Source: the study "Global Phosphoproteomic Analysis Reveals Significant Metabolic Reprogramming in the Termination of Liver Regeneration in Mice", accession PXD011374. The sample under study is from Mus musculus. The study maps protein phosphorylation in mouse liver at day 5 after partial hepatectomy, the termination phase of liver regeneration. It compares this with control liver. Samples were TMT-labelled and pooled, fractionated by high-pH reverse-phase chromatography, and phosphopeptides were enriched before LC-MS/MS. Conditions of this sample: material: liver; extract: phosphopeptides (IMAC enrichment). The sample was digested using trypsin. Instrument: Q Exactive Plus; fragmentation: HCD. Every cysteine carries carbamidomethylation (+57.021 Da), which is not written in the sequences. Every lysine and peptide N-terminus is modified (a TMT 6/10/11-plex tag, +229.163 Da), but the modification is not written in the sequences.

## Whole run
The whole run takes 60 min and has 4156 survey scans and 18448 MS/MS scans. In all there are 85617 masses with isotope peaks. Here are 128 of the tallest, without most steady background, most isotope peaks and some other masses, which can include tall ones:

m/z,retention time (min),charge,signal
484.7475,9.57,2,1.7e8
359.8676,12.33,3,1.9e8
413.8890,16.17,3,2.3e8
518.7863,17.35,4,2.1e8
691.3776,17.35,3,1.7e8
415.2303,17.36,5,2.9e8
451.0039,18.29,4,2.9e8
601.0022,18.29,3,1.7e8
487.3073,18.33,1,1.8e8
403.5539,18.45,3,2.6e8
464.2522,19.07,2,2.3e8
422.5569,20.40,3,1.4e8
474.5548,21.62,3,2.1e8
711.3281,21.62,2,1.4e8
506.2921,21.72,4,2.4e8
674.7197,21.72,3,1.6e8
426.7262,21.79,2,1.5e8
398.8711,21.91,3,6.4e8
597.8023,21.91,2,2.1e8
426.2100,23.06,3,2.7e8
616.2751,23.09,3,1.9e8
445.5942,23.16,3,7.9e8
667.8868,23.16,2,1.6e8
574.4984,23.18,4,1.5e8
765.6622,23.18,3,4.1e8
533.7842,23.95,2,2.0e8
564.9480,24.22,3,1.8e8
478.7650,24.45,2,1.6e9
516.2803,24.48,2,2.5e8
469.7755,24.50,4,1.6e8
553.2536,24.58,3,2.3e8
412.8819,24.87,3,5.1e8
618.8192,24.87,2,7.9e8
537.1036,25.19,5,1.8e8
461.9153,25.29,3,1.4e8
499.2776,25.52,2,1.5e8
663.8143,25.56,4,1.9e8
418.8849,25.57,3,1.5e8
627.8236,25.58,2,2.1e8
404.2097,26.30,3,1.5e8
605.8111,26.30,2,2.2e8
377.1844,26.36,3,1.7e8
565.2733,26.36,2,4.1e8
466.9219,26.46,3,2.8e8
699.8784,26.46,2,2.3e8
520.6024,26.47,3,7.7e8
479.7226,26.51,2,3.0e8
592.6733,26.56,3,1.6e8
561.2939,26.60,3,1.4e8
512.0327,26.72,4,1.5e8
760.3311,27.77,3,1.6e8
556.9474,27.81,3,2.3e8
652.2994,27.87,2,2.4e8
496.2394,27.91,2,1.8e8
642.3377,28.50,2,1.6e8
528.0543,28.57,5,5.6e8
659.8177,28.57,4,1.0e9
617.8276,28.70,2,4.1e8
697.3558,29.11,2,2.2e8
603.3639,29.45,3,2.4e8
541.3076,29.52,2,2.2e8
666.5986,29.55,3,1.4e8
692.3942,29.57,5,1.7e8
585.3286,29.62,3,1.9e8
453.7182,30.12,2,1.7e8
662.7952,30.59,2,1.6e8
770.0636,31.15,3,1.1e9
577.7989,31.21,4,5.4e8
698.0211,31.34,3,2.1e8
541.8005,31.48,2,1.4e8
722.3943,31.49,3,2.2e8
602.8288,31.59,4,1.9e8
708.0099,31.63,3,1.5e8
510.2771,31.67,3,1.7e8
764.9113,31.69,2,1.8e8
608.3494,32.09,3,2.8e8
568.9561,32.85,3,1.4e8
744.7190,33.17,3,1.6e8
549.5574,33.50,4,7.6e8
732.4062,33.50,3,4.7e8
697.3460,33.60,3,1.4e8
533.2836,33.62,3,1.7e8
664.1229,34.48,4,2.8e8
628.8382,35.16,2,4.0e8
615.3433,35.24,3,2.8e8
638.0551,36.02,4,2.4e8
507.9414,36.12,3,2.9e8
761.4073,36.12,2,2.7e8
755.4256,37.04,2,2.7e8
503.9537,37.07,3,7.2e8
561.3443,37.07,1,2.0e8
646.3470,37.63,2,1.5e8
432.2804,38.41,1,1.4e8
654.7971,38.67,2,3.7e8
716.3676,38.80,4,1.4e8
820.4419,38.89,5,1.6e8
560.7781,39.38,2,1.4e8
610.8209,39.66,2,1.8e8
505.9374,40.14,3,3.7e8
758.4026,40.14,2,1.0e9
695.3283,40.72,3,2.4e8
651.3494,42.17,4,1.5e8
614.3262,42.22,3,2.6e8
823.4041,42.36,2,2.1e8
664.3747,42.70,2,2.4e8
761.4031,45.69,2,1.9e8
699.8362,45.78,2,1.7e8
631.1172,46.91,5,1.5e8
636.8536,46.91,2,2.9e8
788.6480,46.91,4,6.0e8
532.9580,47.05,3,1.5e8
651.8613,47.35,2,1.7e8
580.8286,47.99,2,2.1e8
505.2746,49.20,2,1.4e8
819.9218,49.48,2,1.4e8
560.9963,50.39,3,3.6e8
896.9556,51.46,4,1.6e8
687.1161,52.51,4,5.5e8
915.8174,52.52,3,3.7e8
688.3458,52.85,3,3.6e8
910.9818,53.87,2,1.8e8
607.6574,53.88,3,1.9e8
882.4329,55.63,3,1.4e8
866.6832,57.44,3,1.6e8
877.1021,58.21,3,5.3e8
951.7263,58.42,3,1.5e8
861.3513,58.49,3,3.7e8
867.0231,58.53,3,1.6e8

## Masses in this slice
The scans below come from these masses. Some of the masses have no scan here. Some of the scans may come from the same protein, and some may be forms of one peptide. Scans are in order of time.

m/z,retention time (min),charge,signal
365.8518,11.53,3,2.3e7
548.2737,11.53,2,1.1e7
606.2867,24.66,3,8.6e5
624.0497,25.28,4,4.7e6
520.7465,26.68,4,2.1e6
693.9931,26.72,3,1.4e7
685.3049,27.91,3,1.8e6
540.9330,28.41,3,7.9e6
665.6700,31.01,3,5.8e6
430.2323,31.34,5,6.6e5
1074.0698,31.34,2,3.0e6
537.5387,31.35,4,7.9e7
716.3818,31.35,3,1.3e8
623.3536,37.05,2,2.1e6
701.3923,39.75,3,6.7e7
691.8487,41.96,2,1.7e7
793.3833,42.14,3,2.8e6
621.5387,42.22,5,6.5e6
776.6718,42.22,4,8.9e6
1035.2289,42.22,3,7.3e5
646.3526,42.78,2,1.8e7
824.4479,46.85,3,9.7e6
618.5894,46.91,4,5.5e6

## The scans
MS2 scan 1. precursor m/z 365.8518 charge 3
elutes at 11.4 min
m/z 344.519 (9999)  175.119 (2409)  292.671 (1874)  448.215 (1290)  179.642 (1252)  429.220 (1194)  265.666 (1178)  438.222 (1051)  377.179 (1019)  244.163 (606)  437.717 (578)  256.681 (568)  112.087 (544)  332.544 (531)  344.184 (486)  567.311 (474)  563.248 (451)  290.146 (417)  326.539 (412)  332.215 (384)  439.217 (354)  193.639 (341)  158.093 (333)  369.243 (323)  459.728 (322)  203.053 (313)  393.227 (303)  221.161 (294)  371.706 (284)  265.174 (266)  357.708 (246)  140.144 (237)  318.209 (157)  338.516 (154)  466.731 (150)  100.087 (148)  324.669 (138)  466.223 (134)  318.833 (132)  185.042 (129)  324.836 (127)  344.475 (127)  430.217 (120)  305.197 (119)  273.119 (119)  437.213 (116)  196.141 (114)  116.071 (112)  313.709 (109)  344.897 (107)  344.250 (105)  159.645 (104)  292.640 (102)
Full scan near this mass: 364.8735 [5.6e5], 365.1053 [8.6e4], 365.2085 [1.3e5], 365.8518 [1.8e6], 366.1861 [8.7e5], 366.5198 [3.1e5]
Fragment annotation:
112.087 → imm(R-NH3)
158.093 → y1-NH3
175.119 → y1
193.639 → b1++
273.119 → y2-NH3
290.146 → y2
324.669 → b3++
344.519 → prec-CH4SO+++
377.179 → y3
448.215 → y4
563.248 → y5
Proposed peptides:
1. RM(+15.99)DASDR (prob. 99%)
From: Aldehyde dehydrogenase, mitochondrial (Aldh2, P47738)

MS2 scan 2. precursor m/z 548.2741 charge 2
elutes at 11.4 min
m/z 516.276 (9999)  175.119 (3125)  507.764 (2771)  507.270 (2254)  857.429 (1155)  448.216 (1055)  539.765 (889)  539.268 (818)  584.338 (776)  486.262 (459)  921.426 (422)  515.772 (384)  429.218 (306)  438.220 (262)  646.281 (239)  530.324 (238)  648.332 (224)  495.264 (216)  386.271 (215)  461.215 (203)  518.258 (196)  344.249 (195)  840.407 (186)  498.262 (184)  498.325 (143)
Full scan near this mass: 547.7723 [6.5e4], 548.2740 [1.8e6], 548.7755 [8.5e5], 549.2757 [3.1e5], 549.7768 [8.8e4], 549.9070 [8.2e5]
Fragment annotation:
175.119 → y1
386.271 → b1
448.216 → y4
461.215 → b6++
516.276 → b2-NH3
539.268 → prec-H2O++
539.765 → prec-NH3++
584.338 → b3-CH4SO
646.281 → y6-CH4SO
648.332 → b3
857.429 → b6-CH4SO
921.426 → b6
Proposed peptides:
1. RM(+15.99)DASDR (prob. 85%)
From: Aldehyde dehydrogenase, mitochondrial (Aldh2, P47738)

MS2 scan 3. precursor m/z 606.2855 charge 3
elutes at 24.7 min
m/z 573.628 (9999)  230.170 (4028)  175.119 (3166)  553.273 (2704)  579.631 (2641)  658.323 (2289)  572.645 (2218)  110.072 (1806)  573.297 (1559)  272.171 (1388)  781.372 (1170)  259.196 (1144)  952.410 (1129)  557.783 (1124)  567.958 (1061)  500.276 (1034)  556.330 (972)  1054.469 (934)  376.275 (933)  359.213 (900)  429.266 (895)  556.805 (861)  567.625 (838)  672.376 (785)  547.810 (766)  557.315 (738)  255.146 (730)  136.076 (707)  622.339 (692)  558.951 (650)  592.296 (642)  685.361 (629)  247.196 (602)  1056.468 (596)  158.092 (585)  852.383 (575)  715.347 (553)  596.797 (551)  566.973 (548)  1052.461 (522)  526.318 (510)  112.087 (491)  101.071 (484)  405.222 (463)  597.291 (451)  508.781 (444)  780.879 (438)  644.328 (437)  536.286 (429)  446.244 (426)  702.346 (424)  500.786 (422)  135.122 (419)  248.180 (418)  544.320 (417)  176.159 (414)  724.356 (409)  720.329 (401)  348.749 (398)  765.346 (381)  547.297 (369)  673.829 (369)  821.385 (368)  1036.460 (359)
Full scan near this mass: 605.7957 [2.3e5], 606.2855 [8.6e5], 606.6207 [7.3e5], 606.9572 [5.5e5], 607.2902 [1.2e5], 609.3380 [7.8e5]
Fragment annotation:
110.072 → imm(H)
112.087 → imm(R-NH3)
136.076 → imm(Y)
158.092 → y1-NH3
175.119 → y1
230.170 → intact tag
255.146 → y2-NH3
272.171 → y2
500.276 → b4++
536.286 → y4
557.783 → b5++
573.628 → prec-H3PO4+++
592.296 → b6-H3PO4++
673.829 → b7-H3PO4++
720.329 → y6-H3PO4
724.356 → b8-H3PO4++
Proposed peptides:
1. KHCDDS(+79.97)YTPR (prob. 98%)
From: Oxygen-dependent coproporphyrinogen-III oxidase, mitochondrial (Cpox, P36552)
Probably mixed in: ESPDYSQR (2+), giving b2 446.244, y4 553.273, b4 658.323, b5 821.385, y7 852.383

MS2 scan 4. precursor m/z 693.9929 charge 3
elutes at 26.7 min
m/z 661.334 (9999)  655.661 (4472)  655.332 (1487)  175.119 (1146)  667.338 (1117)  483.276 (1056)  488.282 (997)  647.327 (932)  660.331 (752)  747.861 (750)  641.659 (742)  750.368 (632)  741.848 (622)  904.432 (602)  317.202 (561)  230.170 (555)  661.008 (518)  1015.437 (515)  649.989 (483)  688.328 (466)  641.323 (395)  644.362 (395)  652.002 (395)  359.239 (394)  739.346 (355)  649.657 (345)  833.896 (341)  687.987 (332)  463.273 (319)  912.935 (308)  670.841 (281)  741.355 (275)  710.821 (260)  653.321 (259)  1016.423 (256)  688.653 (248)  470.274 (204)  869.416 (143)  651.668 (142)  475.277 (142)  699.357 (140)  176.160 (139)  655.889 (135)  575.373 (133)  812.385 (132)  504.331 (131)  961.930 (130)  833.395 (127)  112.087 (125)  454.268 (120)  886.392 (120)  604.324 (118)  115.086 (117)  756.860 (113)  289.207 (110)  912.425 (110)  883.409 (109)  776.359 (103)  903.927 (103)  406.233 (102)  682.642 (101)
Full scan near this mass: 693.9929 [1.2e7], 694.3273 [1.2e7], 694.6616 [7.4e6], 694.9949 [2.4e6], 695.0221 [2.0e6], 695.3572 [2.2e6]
Fragment annotation:
112.087 → imm(R-NH3)
175.119 → y1
230.170 → intact tag
289.207 → a1
317.202 → b1
359.239 → y3
470.274 → y4-H2O
475.277 → b7-H3PO4++
483.276 → b3-H3PO4
488.282 → y4
604.324 → b9-H3PO4++
653.321 → b9++
660.331 → y6
661.334 → prec-H3PO4+++
687.987 → prec-H2O+++
688.328 → prec-NH3+++
710.821 → b10++
739.346 → b11++
741.355 → y13-H2O++
741.848 → y13-NH3++
747.861 → b12-H3PO4++
750.368 → y13++
812.385 → b13-H3PO4++
833.395 → y15-H3PO4++
886.392 → y8-H2O
904.432 → b15-H3PO4++
1015.437 → y9-H2O
1016.423 → y9-NH3
Proposed peptides:
1. SPS(+79.97)PGRREEDGDELAR (prob. 99%)
From: Oxygen-dependent coproporphyrinogen-III oxidase, mitochondrial (Cpox, P36552)

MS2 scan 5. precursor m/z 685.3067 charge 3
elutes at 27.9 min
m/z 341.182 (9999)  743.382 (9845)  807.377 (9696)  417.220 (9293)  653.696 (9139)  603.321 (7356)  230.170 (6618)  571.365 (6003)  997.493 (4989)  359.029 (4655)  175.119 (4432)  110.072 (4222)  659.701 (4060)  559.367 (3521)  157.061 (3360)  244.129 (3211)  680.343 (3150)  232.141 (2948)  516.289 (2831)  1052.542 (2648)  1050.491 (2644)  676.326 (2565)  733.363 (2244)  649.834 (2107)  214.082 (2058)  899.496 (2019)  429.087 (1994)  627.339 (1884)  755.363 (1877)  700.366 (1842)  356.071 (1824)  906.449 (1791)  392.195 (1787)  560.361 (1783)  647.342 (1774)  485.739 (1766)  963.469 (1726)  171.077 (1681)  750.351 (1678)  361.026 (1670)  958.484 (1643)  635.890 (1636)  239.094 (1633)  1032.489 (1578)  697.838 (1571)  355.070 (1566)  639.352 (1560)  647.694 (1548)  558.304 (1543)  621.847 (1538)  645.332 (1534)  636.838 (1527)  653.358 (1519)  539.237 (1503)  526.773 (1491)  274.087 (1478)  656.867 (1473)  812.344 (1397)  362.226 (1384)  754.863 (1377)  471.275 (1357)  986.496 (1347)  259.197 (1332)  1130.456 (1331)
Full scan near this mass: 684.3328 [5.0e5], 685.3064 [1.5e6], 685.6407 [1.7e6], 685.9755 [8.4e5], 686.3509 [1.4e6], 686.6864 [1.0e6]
Fragment annotation:
175.119 → y1
230.170 → intact tag
232.141 → y2
244.129 → int. SGV
417.220 → y4
471.275 → b3-H3PO4
516.289 → y5
558.304 → b4-H3PO4
603.321 → y6
743.382 → y8-CH4SO
750.351 → y7
807.377 → y8
812.344 → b6-H2O
906.449 → y9
963.469 → y10
986.496 → y11-CH4SO
1032.489 → y11-H2O
1050.491 → y11
1130.456 → b10-H2O
Proposed peptides:
1. ATS(+79.97)SSSSSSGVGM(+15.99)SVGQGR (prob. 30%)
2. AT(+79.97)SSSSSSSGVGM(+15.99)SVGQGR (prob. 25%)
3. ATSS(+79.97)SSSSSGVGM(+15.99)SVGQGR (prob. 20%)
4. ATSSS(+79.97)SSSSGVGM(+15.99)SVGQGR (prob. 10%)
Same sequence; the site is what is uncertain.
From: Lamin-B2 (Lmnb2, P21619)

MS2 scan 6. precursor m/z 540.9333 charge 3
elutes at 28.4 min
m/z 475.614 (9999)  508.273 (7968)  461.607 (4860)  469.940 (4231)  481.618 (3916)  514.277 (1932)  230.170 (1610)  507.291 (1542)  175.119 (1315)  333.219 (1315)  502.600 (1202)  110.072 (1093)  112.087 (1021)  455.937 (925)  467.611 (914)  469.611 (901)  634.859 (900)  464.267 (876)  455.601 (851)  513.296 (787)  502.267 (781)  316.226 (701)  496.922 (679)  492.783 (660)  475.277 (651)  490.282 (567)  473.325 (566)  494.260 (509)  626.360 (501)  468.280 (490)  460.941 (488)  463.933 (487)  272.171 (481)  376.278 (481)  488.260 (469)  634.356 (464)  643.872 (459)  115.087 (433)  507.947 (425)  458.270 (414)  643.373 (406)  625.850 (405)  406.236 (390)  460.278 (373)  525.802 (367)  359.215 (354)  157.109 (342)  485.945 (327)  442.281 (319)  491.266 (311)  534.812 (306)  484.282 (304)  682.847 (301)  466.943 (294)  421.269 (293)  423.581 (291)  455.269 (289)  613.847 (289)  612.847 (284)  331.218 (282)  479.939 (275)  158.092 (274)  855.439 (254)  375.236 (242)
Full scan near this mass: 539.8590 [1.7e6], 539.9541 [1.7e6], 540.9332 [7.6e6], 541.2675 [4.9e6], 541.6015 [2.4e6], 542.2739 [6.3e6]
Fragment annotation:
112.087 → imm(R-NH3)
157.109 → y1-H2O
158.092 → y1-NH3
175.119 → y1
230.170 → intact tag
331.218 → a1
359.215 → b1
406.236 → b5-H3PO4++
442.281 → y7-H3PO4++
458.270 → y4-H3PO4
484.282 → b6-H3PO4++
491.266 → y7++
508.273 → prec-H3PO4+++
534.812 → b7-H3PO4++
Proposed peptides:
1. ENS(+79.97)LRRTLS(+79.97)R (prob. 55%)
2. ENS(+79.97)LRRT(+79.97)LSR (prob. 25%)
Same sequence; the site is what is uncertain.
From: ATP-binding cassette sub-family C member 2 (Abcc2, Q8VI47), if the peptide is right

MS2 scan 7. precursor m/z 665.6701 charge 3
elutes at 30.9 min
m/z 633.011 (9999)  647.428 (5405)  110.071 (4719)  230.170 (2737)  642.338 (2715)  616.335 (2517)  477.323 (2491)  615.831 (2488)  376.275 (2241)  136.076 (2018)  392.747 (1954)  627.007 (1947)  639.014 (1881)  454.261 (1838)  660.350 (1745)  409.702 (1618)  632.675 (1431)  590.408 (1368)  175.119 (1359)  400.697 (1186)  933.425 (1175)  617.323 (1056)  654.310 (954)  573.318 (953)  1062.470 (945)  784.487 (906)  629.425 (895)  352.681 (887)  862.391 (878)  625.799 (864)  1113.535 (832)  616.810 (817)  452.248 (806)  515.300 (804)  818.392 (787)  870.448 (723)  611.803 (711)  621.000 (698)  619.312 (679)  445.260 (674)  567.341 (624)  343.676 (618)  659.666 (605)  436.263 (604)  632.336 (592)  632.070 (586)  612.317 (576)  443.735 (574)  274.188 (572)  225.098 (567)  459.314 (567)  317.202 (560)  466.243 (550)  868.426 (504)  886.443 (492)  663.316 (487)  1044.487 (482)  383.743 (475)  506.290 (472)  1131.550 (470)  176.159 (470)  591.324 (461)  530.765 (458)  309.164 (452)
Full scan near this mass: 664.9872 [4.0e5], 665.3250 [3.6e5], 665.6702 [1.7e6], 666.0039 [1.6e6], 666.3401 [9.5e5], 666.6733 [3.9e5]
Fragment annotation:
110.071 → imm(H)
225.098 → int. SH
230.170 → intact tag
317.202 → b1
376.275 → y1
383.743 → y5-H2O++
392.747 → y5++
436.263 → y6++
445.260 → b2
459.314 → y2-H2O
477.323 → y2
506.290 → y8-H3PO4++
573.318 → b3
590.408 → y3
625.799 → b10-H3PO4++
633.011 → prec-H3PO4+++
642.338 → b4-H2O
647.428 → y4
654.310 → b11-H3PO4++
659.666 → prec-H2O+++
660.350 → b4
784.487 → y5
886.443 → b6
1113.535 → b9-H3PO4
Proposed peptides:
1. SQQSPEGT(+79.97)SHGLTK (prob. 85%)
2. SQQSPEGTS(+79.97)HGLTK (prob. 10%)
Same sequence; the site is what is uncertain.
From: ATP-binding cassette sub-family C member 2 (Abcc2, Q8VI47)

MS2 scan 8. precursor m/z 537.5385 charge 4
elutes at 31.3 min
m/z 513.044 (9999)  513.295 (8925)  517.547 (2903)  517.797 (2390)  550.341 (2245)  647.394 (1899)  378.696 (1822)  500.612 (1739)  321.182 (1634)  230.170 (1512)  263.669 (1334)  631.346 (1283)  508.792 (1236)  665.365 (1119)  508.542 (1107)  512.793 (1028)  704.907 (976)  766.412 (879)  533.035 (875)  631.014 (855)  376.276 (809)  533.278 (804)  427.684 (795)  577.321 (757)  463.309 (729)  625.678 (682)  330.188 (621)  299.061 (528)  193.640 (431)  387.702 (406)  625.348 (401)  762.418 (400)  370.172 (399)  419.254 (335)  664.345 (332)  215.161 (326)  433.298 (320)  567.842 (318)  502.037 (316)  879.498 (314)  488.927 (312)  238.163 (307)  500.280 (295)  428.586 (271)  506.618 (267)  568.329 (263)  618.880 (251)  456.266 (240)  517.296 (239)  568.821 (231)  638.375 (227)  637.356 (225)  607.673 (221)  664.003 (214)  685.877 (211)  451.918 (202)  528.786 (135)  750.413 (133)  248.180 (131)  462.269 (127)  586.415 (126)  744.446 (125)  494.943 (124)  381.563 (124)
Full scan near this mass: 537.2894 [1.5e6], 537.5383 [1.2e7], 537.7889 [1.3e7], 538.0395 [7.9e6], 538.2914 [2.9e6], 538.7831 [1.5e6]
Fragment annotation:
193.640 → b1++
230.170 → intact tag
263.669 → b3-H3PO4++
321.182 → b4-H3PO4++
370.172 → b4++
376.276 → y1
378.696 → b5-H3PO4++
427.684 → b5++
463.309 → y2
513.044 → prec-H3PO4++++
513.295 → prec-H3PO4++++ isotope
533.035 → prec-H2O++++
533.278 → b10+++
550.341 → y3
618.880 → y7++
647.394 → y8++
665.365 → y4
704.907 → y9++
750.413 → b10-H3PO4++
762.418 → y10++
766.412 → y5
879.498 → y6
Proposed peptides:
1. RAS(+79.97)DDGKLTDSSK (prob. 99%)
From: RAF proto-oncogene serine/threonine-protein kinase (Raf1, Q99N57)

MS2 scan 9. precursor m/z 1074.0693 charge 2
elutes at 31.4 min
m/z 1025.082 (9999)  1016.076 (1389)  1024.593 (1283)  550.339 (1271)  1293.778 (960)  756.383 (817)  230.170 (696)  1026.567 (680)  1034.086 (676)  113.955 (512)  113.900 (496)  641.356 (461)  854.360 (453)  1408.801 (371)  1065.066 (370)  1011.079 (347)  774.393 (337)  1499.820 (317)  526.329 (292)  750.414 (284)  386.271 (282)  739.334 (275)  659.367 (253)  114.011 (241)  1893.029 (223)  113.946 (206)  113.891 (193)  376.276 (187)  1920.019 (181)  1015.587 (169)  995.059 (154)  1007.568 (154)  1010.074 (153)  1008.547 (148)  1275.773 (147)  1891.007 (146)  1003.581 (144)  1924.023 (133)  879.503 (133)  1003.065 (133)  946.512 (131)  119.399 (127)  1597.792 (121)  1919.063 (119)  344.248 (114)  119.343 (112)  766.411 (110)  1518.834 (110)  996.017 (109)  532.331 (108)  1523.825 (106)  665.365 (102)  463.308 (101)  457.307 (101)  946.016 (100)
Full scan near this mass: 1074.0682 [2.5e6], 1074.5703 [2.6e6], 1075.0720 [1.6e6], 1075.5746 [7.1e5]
Same neutral mass as scan 8, in a different charge state and at about the same time. Shared peaks include that scan's y1, y2, y3, y4, y5 and y6.
Fragment annotation:
230.170 → intact tag
376.276 → y1
386.271 → b1
457.307 → b2
463.308 → y2
526.329 → b3-H3PO4
532.331 → y3-H2O
550.339 → y3
641.356 → b4-H3PO4
665.365 → y4
739.334 → b4
750.414 → b10-H3PO4++
756.383 → b5-H3PO4
766.411 → y5
854.360 → b5
879.503 → y6
1025.082 → prec-H3PO4++
1065.066 → prec-H2O++
1275.773 → y8-H2O
1293.778 → y8
1408.801 → y9
1499.820 → b10-H3PO4
1523.825 → y10
1597.792 → b10
Proposed peptides:
1. RAS(+79.97)DDGKLTDSSK (prob. 99%)
From: RAF proto-oncogene serine/threonine-protein kinase (Raf1, Q99N57)

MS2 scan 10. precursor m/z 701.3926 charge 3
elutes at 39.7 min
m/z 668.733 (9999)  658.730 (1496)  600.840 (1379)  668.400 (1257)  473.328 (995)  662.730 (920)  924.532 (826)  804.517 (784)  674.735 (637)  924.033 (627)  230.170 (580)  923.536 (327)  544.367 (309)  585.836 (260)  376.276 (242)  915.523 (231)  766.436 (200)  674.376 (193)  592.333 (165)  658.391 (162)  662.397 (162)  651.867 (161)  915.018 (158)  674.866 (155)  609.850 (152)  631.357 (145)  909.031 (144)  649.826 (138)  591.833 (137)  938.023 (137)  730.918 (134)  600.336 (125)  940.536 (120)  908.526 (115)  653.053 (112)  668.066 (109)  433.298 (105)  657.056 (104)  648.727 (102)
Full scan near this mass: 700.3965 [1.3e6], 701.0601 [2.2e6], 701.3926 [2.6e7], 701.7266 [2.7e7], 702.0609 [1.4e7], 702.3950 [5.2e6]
Fragment annotation:
230.170 → intact tag
376.276 → y1
473.328 → y2
544.367 → y3
600.840 → b7-H3PO4++
631.357 → y9++
649.826 → b7++
668.733 → prec-H3PO4+++
674.376 → b8-H3PO4++
730.918 → b9-H3PO4++
766.436 → b10-H3PO4++
804.517 → y5
Proposed peptides:
1. KSS(+79.97)REGDFLAPK (prob. 55%)
2. KS(+79.97)SREGDFLAPK (prob. 45%)
Same sequence; the site is what is uncertain.
From: Carbohydrate-responsive element-binding protein (Mlxipl, Q99MZ3)

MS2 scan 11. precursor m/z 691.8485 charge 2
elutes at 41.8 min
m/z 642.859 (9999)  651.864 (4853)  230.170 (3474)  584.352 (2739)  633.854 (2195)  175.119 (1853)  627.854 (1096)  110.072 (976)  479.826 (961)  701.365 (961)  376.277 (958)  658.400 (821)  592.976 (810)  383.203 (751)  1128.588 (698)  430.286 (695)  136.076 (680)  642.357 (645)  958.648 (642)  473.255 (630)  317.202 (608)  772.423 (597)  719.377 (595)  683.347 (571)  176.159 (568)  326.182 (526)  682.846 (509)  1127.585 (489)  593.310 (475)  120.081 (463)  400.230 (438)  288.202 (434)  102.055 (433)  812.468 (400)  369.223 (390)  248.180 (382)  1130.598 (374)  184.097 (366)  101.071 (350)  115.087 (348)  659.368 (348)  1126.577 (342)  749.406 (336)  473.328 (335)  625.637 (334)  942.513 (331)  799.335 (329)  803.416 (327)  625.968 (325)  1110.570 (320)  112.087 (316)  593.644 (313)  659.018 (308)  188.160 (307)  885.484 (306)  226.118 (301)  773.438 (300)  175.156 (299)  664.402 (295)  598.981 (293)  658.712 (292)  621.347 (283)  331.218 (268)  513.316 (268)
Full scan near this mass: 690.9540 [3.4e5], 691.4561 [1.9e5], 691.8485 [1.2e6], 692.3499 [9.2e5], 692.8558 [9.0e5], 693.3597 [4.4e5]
Fragment annotation:
112.087 → imm(R-NH3)
175.119 → y1
226.118 → int. GPA
230.170 → intact tag
317.202 → b1
326.182 → y3-NH3
383.203 → y4-NH3
400.230 → y4
473.255 → b3-H3PO4
513.316 → y5
584.352 → y6
642.859 → prec-H3PO4++
682.846 → prec-H2O++
683.347 → prec-H2O++ isotope
701.365 → b5-H3PO4
799.335 → b5
812.468 → y8
885.484 → b7-H3PO4
942.513 → b8-H3PO4
Proposed peptides:
1. SSS(+79.97)LDALGPAR (prob. 65%)
2. SS(+79.97)SLDALGPAR (prob. 35%)
Same sequence; the site is what is uncertain.
From: Uncharacterized protein C1orf198 homolog (Q8C3W1)

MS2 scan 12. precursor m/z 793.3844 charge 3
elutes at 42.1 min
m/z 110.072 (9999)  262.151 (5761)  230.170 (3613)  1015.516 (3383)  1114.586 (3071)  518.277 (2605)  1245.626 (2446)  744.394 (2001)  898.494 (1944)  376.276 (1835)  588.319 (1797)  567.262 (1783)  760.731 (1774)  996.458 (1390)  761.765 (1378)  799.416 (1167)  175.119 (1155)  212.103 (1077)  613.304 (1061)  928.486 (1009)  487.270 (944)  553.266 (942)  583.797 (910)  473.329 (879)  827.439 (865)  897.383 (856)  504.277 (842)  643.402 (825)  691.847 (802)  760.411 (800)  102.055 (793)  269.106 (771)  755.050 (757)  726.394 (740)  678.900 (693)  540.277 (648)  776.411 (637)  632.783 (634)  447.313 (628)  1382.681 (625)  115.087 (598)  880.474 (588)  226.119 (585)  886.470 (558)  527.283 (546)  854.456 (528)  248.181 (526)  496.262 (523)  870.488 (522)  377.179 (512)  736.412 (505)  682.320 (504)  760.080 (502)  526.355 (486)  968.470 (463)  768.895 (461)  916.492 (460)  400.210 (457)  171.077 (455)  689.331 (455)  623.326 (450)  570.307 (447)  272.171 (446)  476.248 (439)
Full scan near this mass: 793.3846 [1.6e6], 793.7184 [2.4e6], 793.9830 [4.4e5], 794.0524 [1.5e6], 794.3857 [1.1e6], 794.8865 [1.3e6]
Fragment annotation:
110.072 → imm(H)
175.119 → y1
212.103 → int. PN
230.170 → intact tag
262.151 → y2
269.106 → int. HM
377.179 → y3
476.248 → y4
487.270 → b3-H3PO4
518.277 → b8-H3PO4++
567.262 → b8++
583.797 → b9-H3PO4++
588.319 → b4-H3PO4
613.304 → y5
632.783 → b9++
682.320 → b10++
691.847 → y12++
726.394 → y6
760.731 → prec-H3PO4+++
799.416 → b6-H3PO4
827.439 → y7
897.383 → b6
898.494 → b7-H3PO4
928.486 → y8
968.470 → a7
996.458 → b7
1015.516 → y9
1114.586 → y10
1245.626 → y11
1382.681 → y12
Proposed peptides:
1. S(+79.97)TSTPNVHMVSTTLHVDSR (prob. 45%)
2. STS(+79.97)TPNVHMVSTTLHVDSR (prob. 25%)
3. STST(+79.97)PNVHMVSTTLHVDSR (prob. 20%)
4. ST(+79.97)STPNVHMVSTTLHVDSR (prob. 10%)
Same sequence; the site is what is uncertain.
From: RAF proto-oncogene serine/threonine-protein kinase (Raf1, Q99N57)

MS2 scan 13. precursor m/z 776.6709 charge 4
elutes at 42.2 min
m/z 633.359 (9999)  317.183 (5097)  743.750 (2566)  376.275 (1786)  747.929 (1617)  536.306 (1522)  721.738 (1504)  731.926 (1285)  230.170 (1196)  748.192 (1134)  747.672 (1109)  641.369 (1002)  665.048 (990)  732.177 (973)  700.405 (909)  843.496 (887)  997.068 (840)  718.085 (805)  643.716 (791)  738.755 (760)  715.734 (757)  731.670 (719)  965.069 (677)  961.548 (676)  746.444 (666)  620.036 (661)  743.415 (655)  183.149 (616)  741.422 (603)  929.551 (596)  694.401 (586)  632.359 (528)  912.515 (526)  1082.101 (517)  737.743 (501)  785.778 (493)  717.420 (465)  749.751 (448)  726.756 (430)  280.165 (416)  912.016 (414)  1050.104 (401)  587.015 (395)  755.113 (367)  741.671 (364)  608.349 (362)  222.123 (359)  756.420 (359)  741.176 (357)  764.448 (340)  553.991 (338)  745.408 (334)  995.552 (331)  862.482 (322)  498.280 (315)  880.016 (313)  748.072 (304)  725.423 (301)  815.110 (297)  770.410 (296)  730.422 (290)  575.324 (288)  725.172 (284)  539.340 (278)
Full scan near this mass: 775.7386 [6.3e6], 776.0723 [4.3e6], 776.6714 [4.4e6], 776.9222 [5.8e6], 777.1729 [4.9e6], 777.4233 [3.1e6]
Fragment annotation:
230.170 → intact tag
317.183 → y3++
376.275 → y1
536.306 → y2
575.324 → b12+++
608.349 → b13+++
633.359 → y3
641.369 → b14+++
665.048 → b15+++
746.444 → y4
843.496 → y5
862.482 → b12++
912.016 → b13++
912.515 → y6-H3PO4
961.548 → b14++
997.068 → b15++
1082.101 → b17-H3PO4++
Proposed peptides:
1. M(+15.99)ERPGPGIKPGEVVATS(+79.97)PLPCK (prob. 85%)
From: Inositol-3-phosphate synthase 1 (Isyna1, Q9JHU9)

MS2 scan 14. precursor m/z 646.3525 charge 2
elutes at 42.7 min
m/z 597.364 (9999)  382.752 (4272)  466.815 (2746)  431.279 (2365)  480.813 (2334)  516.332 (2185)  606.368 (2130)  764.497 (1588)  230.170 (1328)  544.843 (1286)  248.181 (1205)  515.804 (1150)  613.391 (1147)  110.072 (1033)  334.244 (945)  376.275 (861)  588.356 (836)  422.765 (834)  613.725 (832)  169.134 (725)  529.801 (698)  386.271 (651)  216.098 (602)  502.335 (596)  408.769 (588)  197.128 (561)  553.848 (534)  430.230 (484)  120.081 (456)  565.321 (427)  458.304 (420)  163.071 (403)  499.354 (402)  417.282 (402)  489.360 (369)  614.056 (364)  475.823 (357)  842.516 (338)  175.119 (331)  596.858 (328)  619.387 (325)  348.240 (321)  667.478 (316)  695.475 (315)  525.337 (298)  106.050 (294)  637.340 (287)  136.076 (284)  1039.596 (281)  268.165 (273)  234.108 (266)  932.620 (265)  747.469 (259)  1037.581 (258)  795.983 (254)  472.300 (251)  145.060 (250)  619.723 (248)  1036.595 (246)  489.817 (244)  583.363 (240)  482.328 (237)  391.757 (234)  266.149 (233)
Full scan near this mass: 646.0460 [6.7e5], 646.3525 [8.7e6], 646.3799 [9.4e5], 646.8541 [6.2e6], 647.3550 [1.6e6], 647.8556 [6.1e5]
Fragment annotation:
106.050 → y1
145.060 → y2-H2O
163.071 → y2
169.134 → int. PV-CO
197.128 → int. PV
216.098 → y3-H2O
230.170 → intact tag
234.108 → y3
268.165 → int. PVA
382.752 → b5-H3PO4++
386.271 → b1
430.230 → y5
431.279 → b6-H3PO4++
480.813 → b7-H3PO4++
482.328 → b2-NH3
499.354 → b2
516.332 → b8-H3PO4++
529.801 → b7++
544.843 → b9-H3PO4++
565.321 → b8++
597.364 → prec-H3PO4++
637.340 → prec-H2O++
667.478 → a4
695.475 → b4
764.497 → b5-H3PO4
Proposed peptides:
1. RLPVS(+79.97)PVAGS (prob. 99%)
From: U3 small nucleolar RNA-interacting protein 2 (Rrp9, Q91WM3)

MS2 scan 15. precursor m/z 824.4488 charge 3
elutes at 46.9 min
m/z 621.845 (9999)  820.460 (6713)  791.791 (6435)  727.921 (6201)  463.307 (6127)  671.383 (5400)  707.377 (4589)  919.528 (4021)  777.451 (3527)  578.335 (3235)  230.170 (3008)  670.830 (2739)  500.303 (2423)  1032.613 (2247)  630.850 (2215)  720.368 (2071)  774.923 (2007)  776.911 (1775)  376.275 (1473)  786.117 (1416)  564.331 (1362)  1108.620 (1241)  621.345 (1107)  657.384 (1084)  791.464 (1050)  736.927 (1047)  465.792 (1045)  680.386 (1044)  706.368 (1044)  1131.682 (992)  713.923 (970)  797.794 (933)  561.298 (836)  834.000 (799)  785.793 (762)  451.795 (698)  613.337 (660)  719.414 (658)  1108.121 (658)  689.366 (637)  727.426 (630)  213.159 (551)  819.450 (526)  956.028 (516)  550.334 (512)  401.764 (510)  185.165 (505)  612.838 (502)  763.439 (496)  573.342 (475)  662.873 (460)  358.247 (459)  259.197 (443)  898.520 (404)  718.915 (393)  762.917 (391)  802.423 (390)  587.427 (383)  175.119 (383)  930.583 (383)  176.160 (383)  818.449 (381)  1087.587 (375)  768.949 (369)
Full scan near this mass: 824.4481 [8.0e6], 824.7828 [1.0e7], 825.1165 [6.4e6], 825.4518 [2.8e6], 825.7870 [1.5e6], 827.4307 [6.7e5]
Fragment annotation:
185.165 → int. VL-CO
213.159 → int. VL
230.170 → intact tag
358.247 → b2++
376.275 → y1
401.764 → b3++
463.307 → y2
465.792 → b4++
500.303 → b5-H3PO4++
564.331 → b6-H3PO4++
578.335 → y3
587.427 → b1
621.845 → b7-H3PO4++
670.830 → b7++
671.383 → b8-H3PO4++
689.366 → y4-H2O
707.377 → y4
720.368 → b8++
727.921 → b9-H3PO4++
776.911 → b9++
777.451 → b10-H3PO4++
791.791 → prec-H3PO4+++
818.449 → prec-H2O+++
820.460 → y5
834.000 → b11-H3PO4++
898.520 → b12-H3PO4++
919.528 → y6
930.583 → b4
956.028 → b13-H3PO4++
1032.613 → y7
1131.682 → y8
Proposed peptides:
1. KQSQS(+79.97)QDVLVLEDSK (prob. 99%)
From: ATP-binding cassette sub-family C member 2 (Abcc2, Q8VI47)

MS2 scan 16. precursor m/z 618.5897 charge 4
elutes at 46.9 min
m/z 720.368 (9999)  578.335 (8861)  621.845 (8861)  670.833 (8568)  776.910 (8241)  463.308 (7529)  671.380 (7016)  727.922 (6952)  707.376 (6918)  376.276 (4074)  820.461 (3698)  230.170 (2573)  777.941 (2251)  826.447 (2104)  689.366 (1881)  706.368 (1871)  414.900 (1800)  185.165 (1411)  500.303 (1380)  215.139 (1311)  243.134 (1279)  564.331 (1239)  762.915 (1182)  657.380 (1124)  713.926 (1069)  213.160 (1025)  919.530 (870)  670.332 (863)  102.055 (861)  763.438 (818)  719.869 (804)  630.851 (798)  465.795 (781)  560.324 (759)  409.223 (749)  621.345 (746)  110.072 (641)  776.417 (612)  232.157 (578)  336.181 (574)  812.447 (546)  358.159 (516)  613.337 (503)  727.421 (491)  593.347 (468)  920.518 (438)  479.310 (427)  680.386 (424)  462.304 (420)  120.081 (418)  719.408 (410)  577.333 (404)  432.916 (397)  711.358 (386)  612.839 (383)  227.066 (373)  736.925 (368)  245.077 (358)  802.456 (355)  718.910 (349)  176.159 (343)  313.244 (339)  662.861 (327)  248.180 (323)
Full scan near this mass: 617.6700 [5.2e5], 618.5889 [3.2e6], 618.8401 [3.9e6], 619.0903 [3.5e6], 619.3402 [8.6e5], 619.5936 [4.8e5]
The same neutral mass as scan 15, in a different charge state and at about the same time. Shared peaks include that scan's b8++, b9++, y1, y2, y3, y4, y5 and y6.
Fragment annotation:
102.055 → imm(E)
185.165 → int. VL-CO
213.160 → int. VL
215.139 → int. LE-CO
227.066 → int. ED-H2O
230.170 → intact tag
232.157 → y2++
243.134 → int. LE
245.077 → int. ED
358.159 → int. LED
376.276 → y1
463.308 → y2
465.795 → b4++
500.303 → b5-H3PO4++
560.324 → y3-H2O
564.331 → b6-H3PO4++
578.335 → y3
621.845 → b7-H3PO4++
670.833 → b7++
671.380 → b8-H3PO4++
689.366 → y4-H2O
707.376 → y4
711.358 → b8-H2O++
720.368 → b8++
727.922 → b9-H3PO4++
776.910 → b9++
802.456 → y5-H2O
820.461 → y5
826.447 → b10++
919.530 → y6
Proposed peptides:
1. KQSQS(+79.97)QDVLVLEDSK (prob. 90%)
2. KQS(+79.97)QSQDVLVLEDSK (prob. 10%)
Same sequence; the site is what is uncertain.
From: ATP-binding cassette sub-family C member 2 (Abcc2, Q8VI47)

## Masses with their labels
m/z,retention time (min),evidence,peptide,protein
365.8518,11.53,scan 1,RM(+15.99)DASDR,Aldh2
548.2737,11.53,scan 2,RM(+15.99)DASDR,Aldh2
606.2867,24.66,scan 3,KHCDDS(+79.97)YTPR,Cpox
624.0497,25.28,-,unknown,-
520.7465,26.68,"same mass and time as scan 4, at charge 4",SPS(+79.97)PGRREEDGDELAR,Cpox
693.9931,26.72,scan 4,SPS(+79.97)PGRREEDGDELAR,Cpox
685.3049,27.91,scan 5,ATS(+79.97)SSSSSSGVGM(+15.99)SVGQGR (site uncertain),Lmnb2
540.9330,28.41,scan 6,ENS(+79.97)LRRTLS(+79.97)R (uncertain),"Abcc2, if the peptide is right"
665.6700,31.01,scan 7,SQQSPEGT(+79.97)SHGLTK (site uncertain),Abcc2
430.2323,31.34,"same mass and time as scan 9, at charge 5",RAS(+79.97)DDGKLTDSSK,Raf1
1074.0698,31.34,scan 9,RAS(+79.97)DDGKLTDSSK,Raf1
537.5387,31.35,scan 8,RAS(+79.97)DDGKLTDSSK,Raf1
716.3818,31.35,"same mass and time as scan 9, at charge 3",RAS(+79.97)DDGKLTDSSK,Raf1
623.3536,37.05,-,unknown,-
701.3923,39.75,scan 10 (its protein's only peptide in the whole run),KSS(+79.97)REGDFLAPK (site uncertain),Mlxipl (rests on one peptide)
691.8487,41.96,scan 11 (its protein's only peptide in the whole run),SSS(+79.97)LDALGPAR (site uncertain),Uncharacterized protein C1orf198 homolog (Q8C3W1) (rests on one peptide)
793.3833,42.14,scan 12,S(+79.97)TSTPNVHMVSTTLHVDSR (site uncertain),Raf1
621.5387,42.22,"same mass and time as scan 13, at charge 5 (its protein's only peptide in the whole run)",M(+15.99)ERPGPGIKPGEVVATS(+79.97)PLPCK,Isyna1 (rests on one peptide)
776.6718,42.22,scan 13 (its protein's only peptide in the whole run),M(+15.99)ERPGPGIKPGEVVATS(+79.97)PLPCK,Isyna1 (rests on one peptide)
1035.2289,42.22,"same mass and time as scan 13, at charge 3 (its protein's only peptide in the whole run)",M(+15.99)ERPGPGIKPGEVVATS(+79.97)PLPCK,Isyna1 (rests on one peptide)
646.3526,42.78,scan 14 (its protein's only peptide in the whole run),RLPVS(+79.97)PVAGS,Rrp9 (rests on one peptide)
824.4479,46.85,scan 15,KQSQS(+79.97)QDVLVLEDSK,Abcc2
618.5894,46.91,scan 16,KQSQS(+79.97)QDVLVLEDSK (site uncertain),Abcc2

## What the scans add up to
- Scans 3 and 4: 2 peptides of Oxygen-dependent coproporphyrinogen-III oxidase, mitochondrial (Cpox, P36552). These scans cover residues 99-114 and 360-369 of its 443 residues.
- Scans 7, 15 and 16: 2 peptides of ATP-binding cassette sub-family C member 2 (Abcc2, Q8VI47). These scans cover residues 263-291 of its 1543 residues. Scan 6 may belong here too.
- Scans 8, 9 and 12: 2 peptides of RAF proto-oncogene serine/threonine-protein kinase (Raf1, Q99N57). These scans cover residues 41-53 and 257-275 of its 648 residues.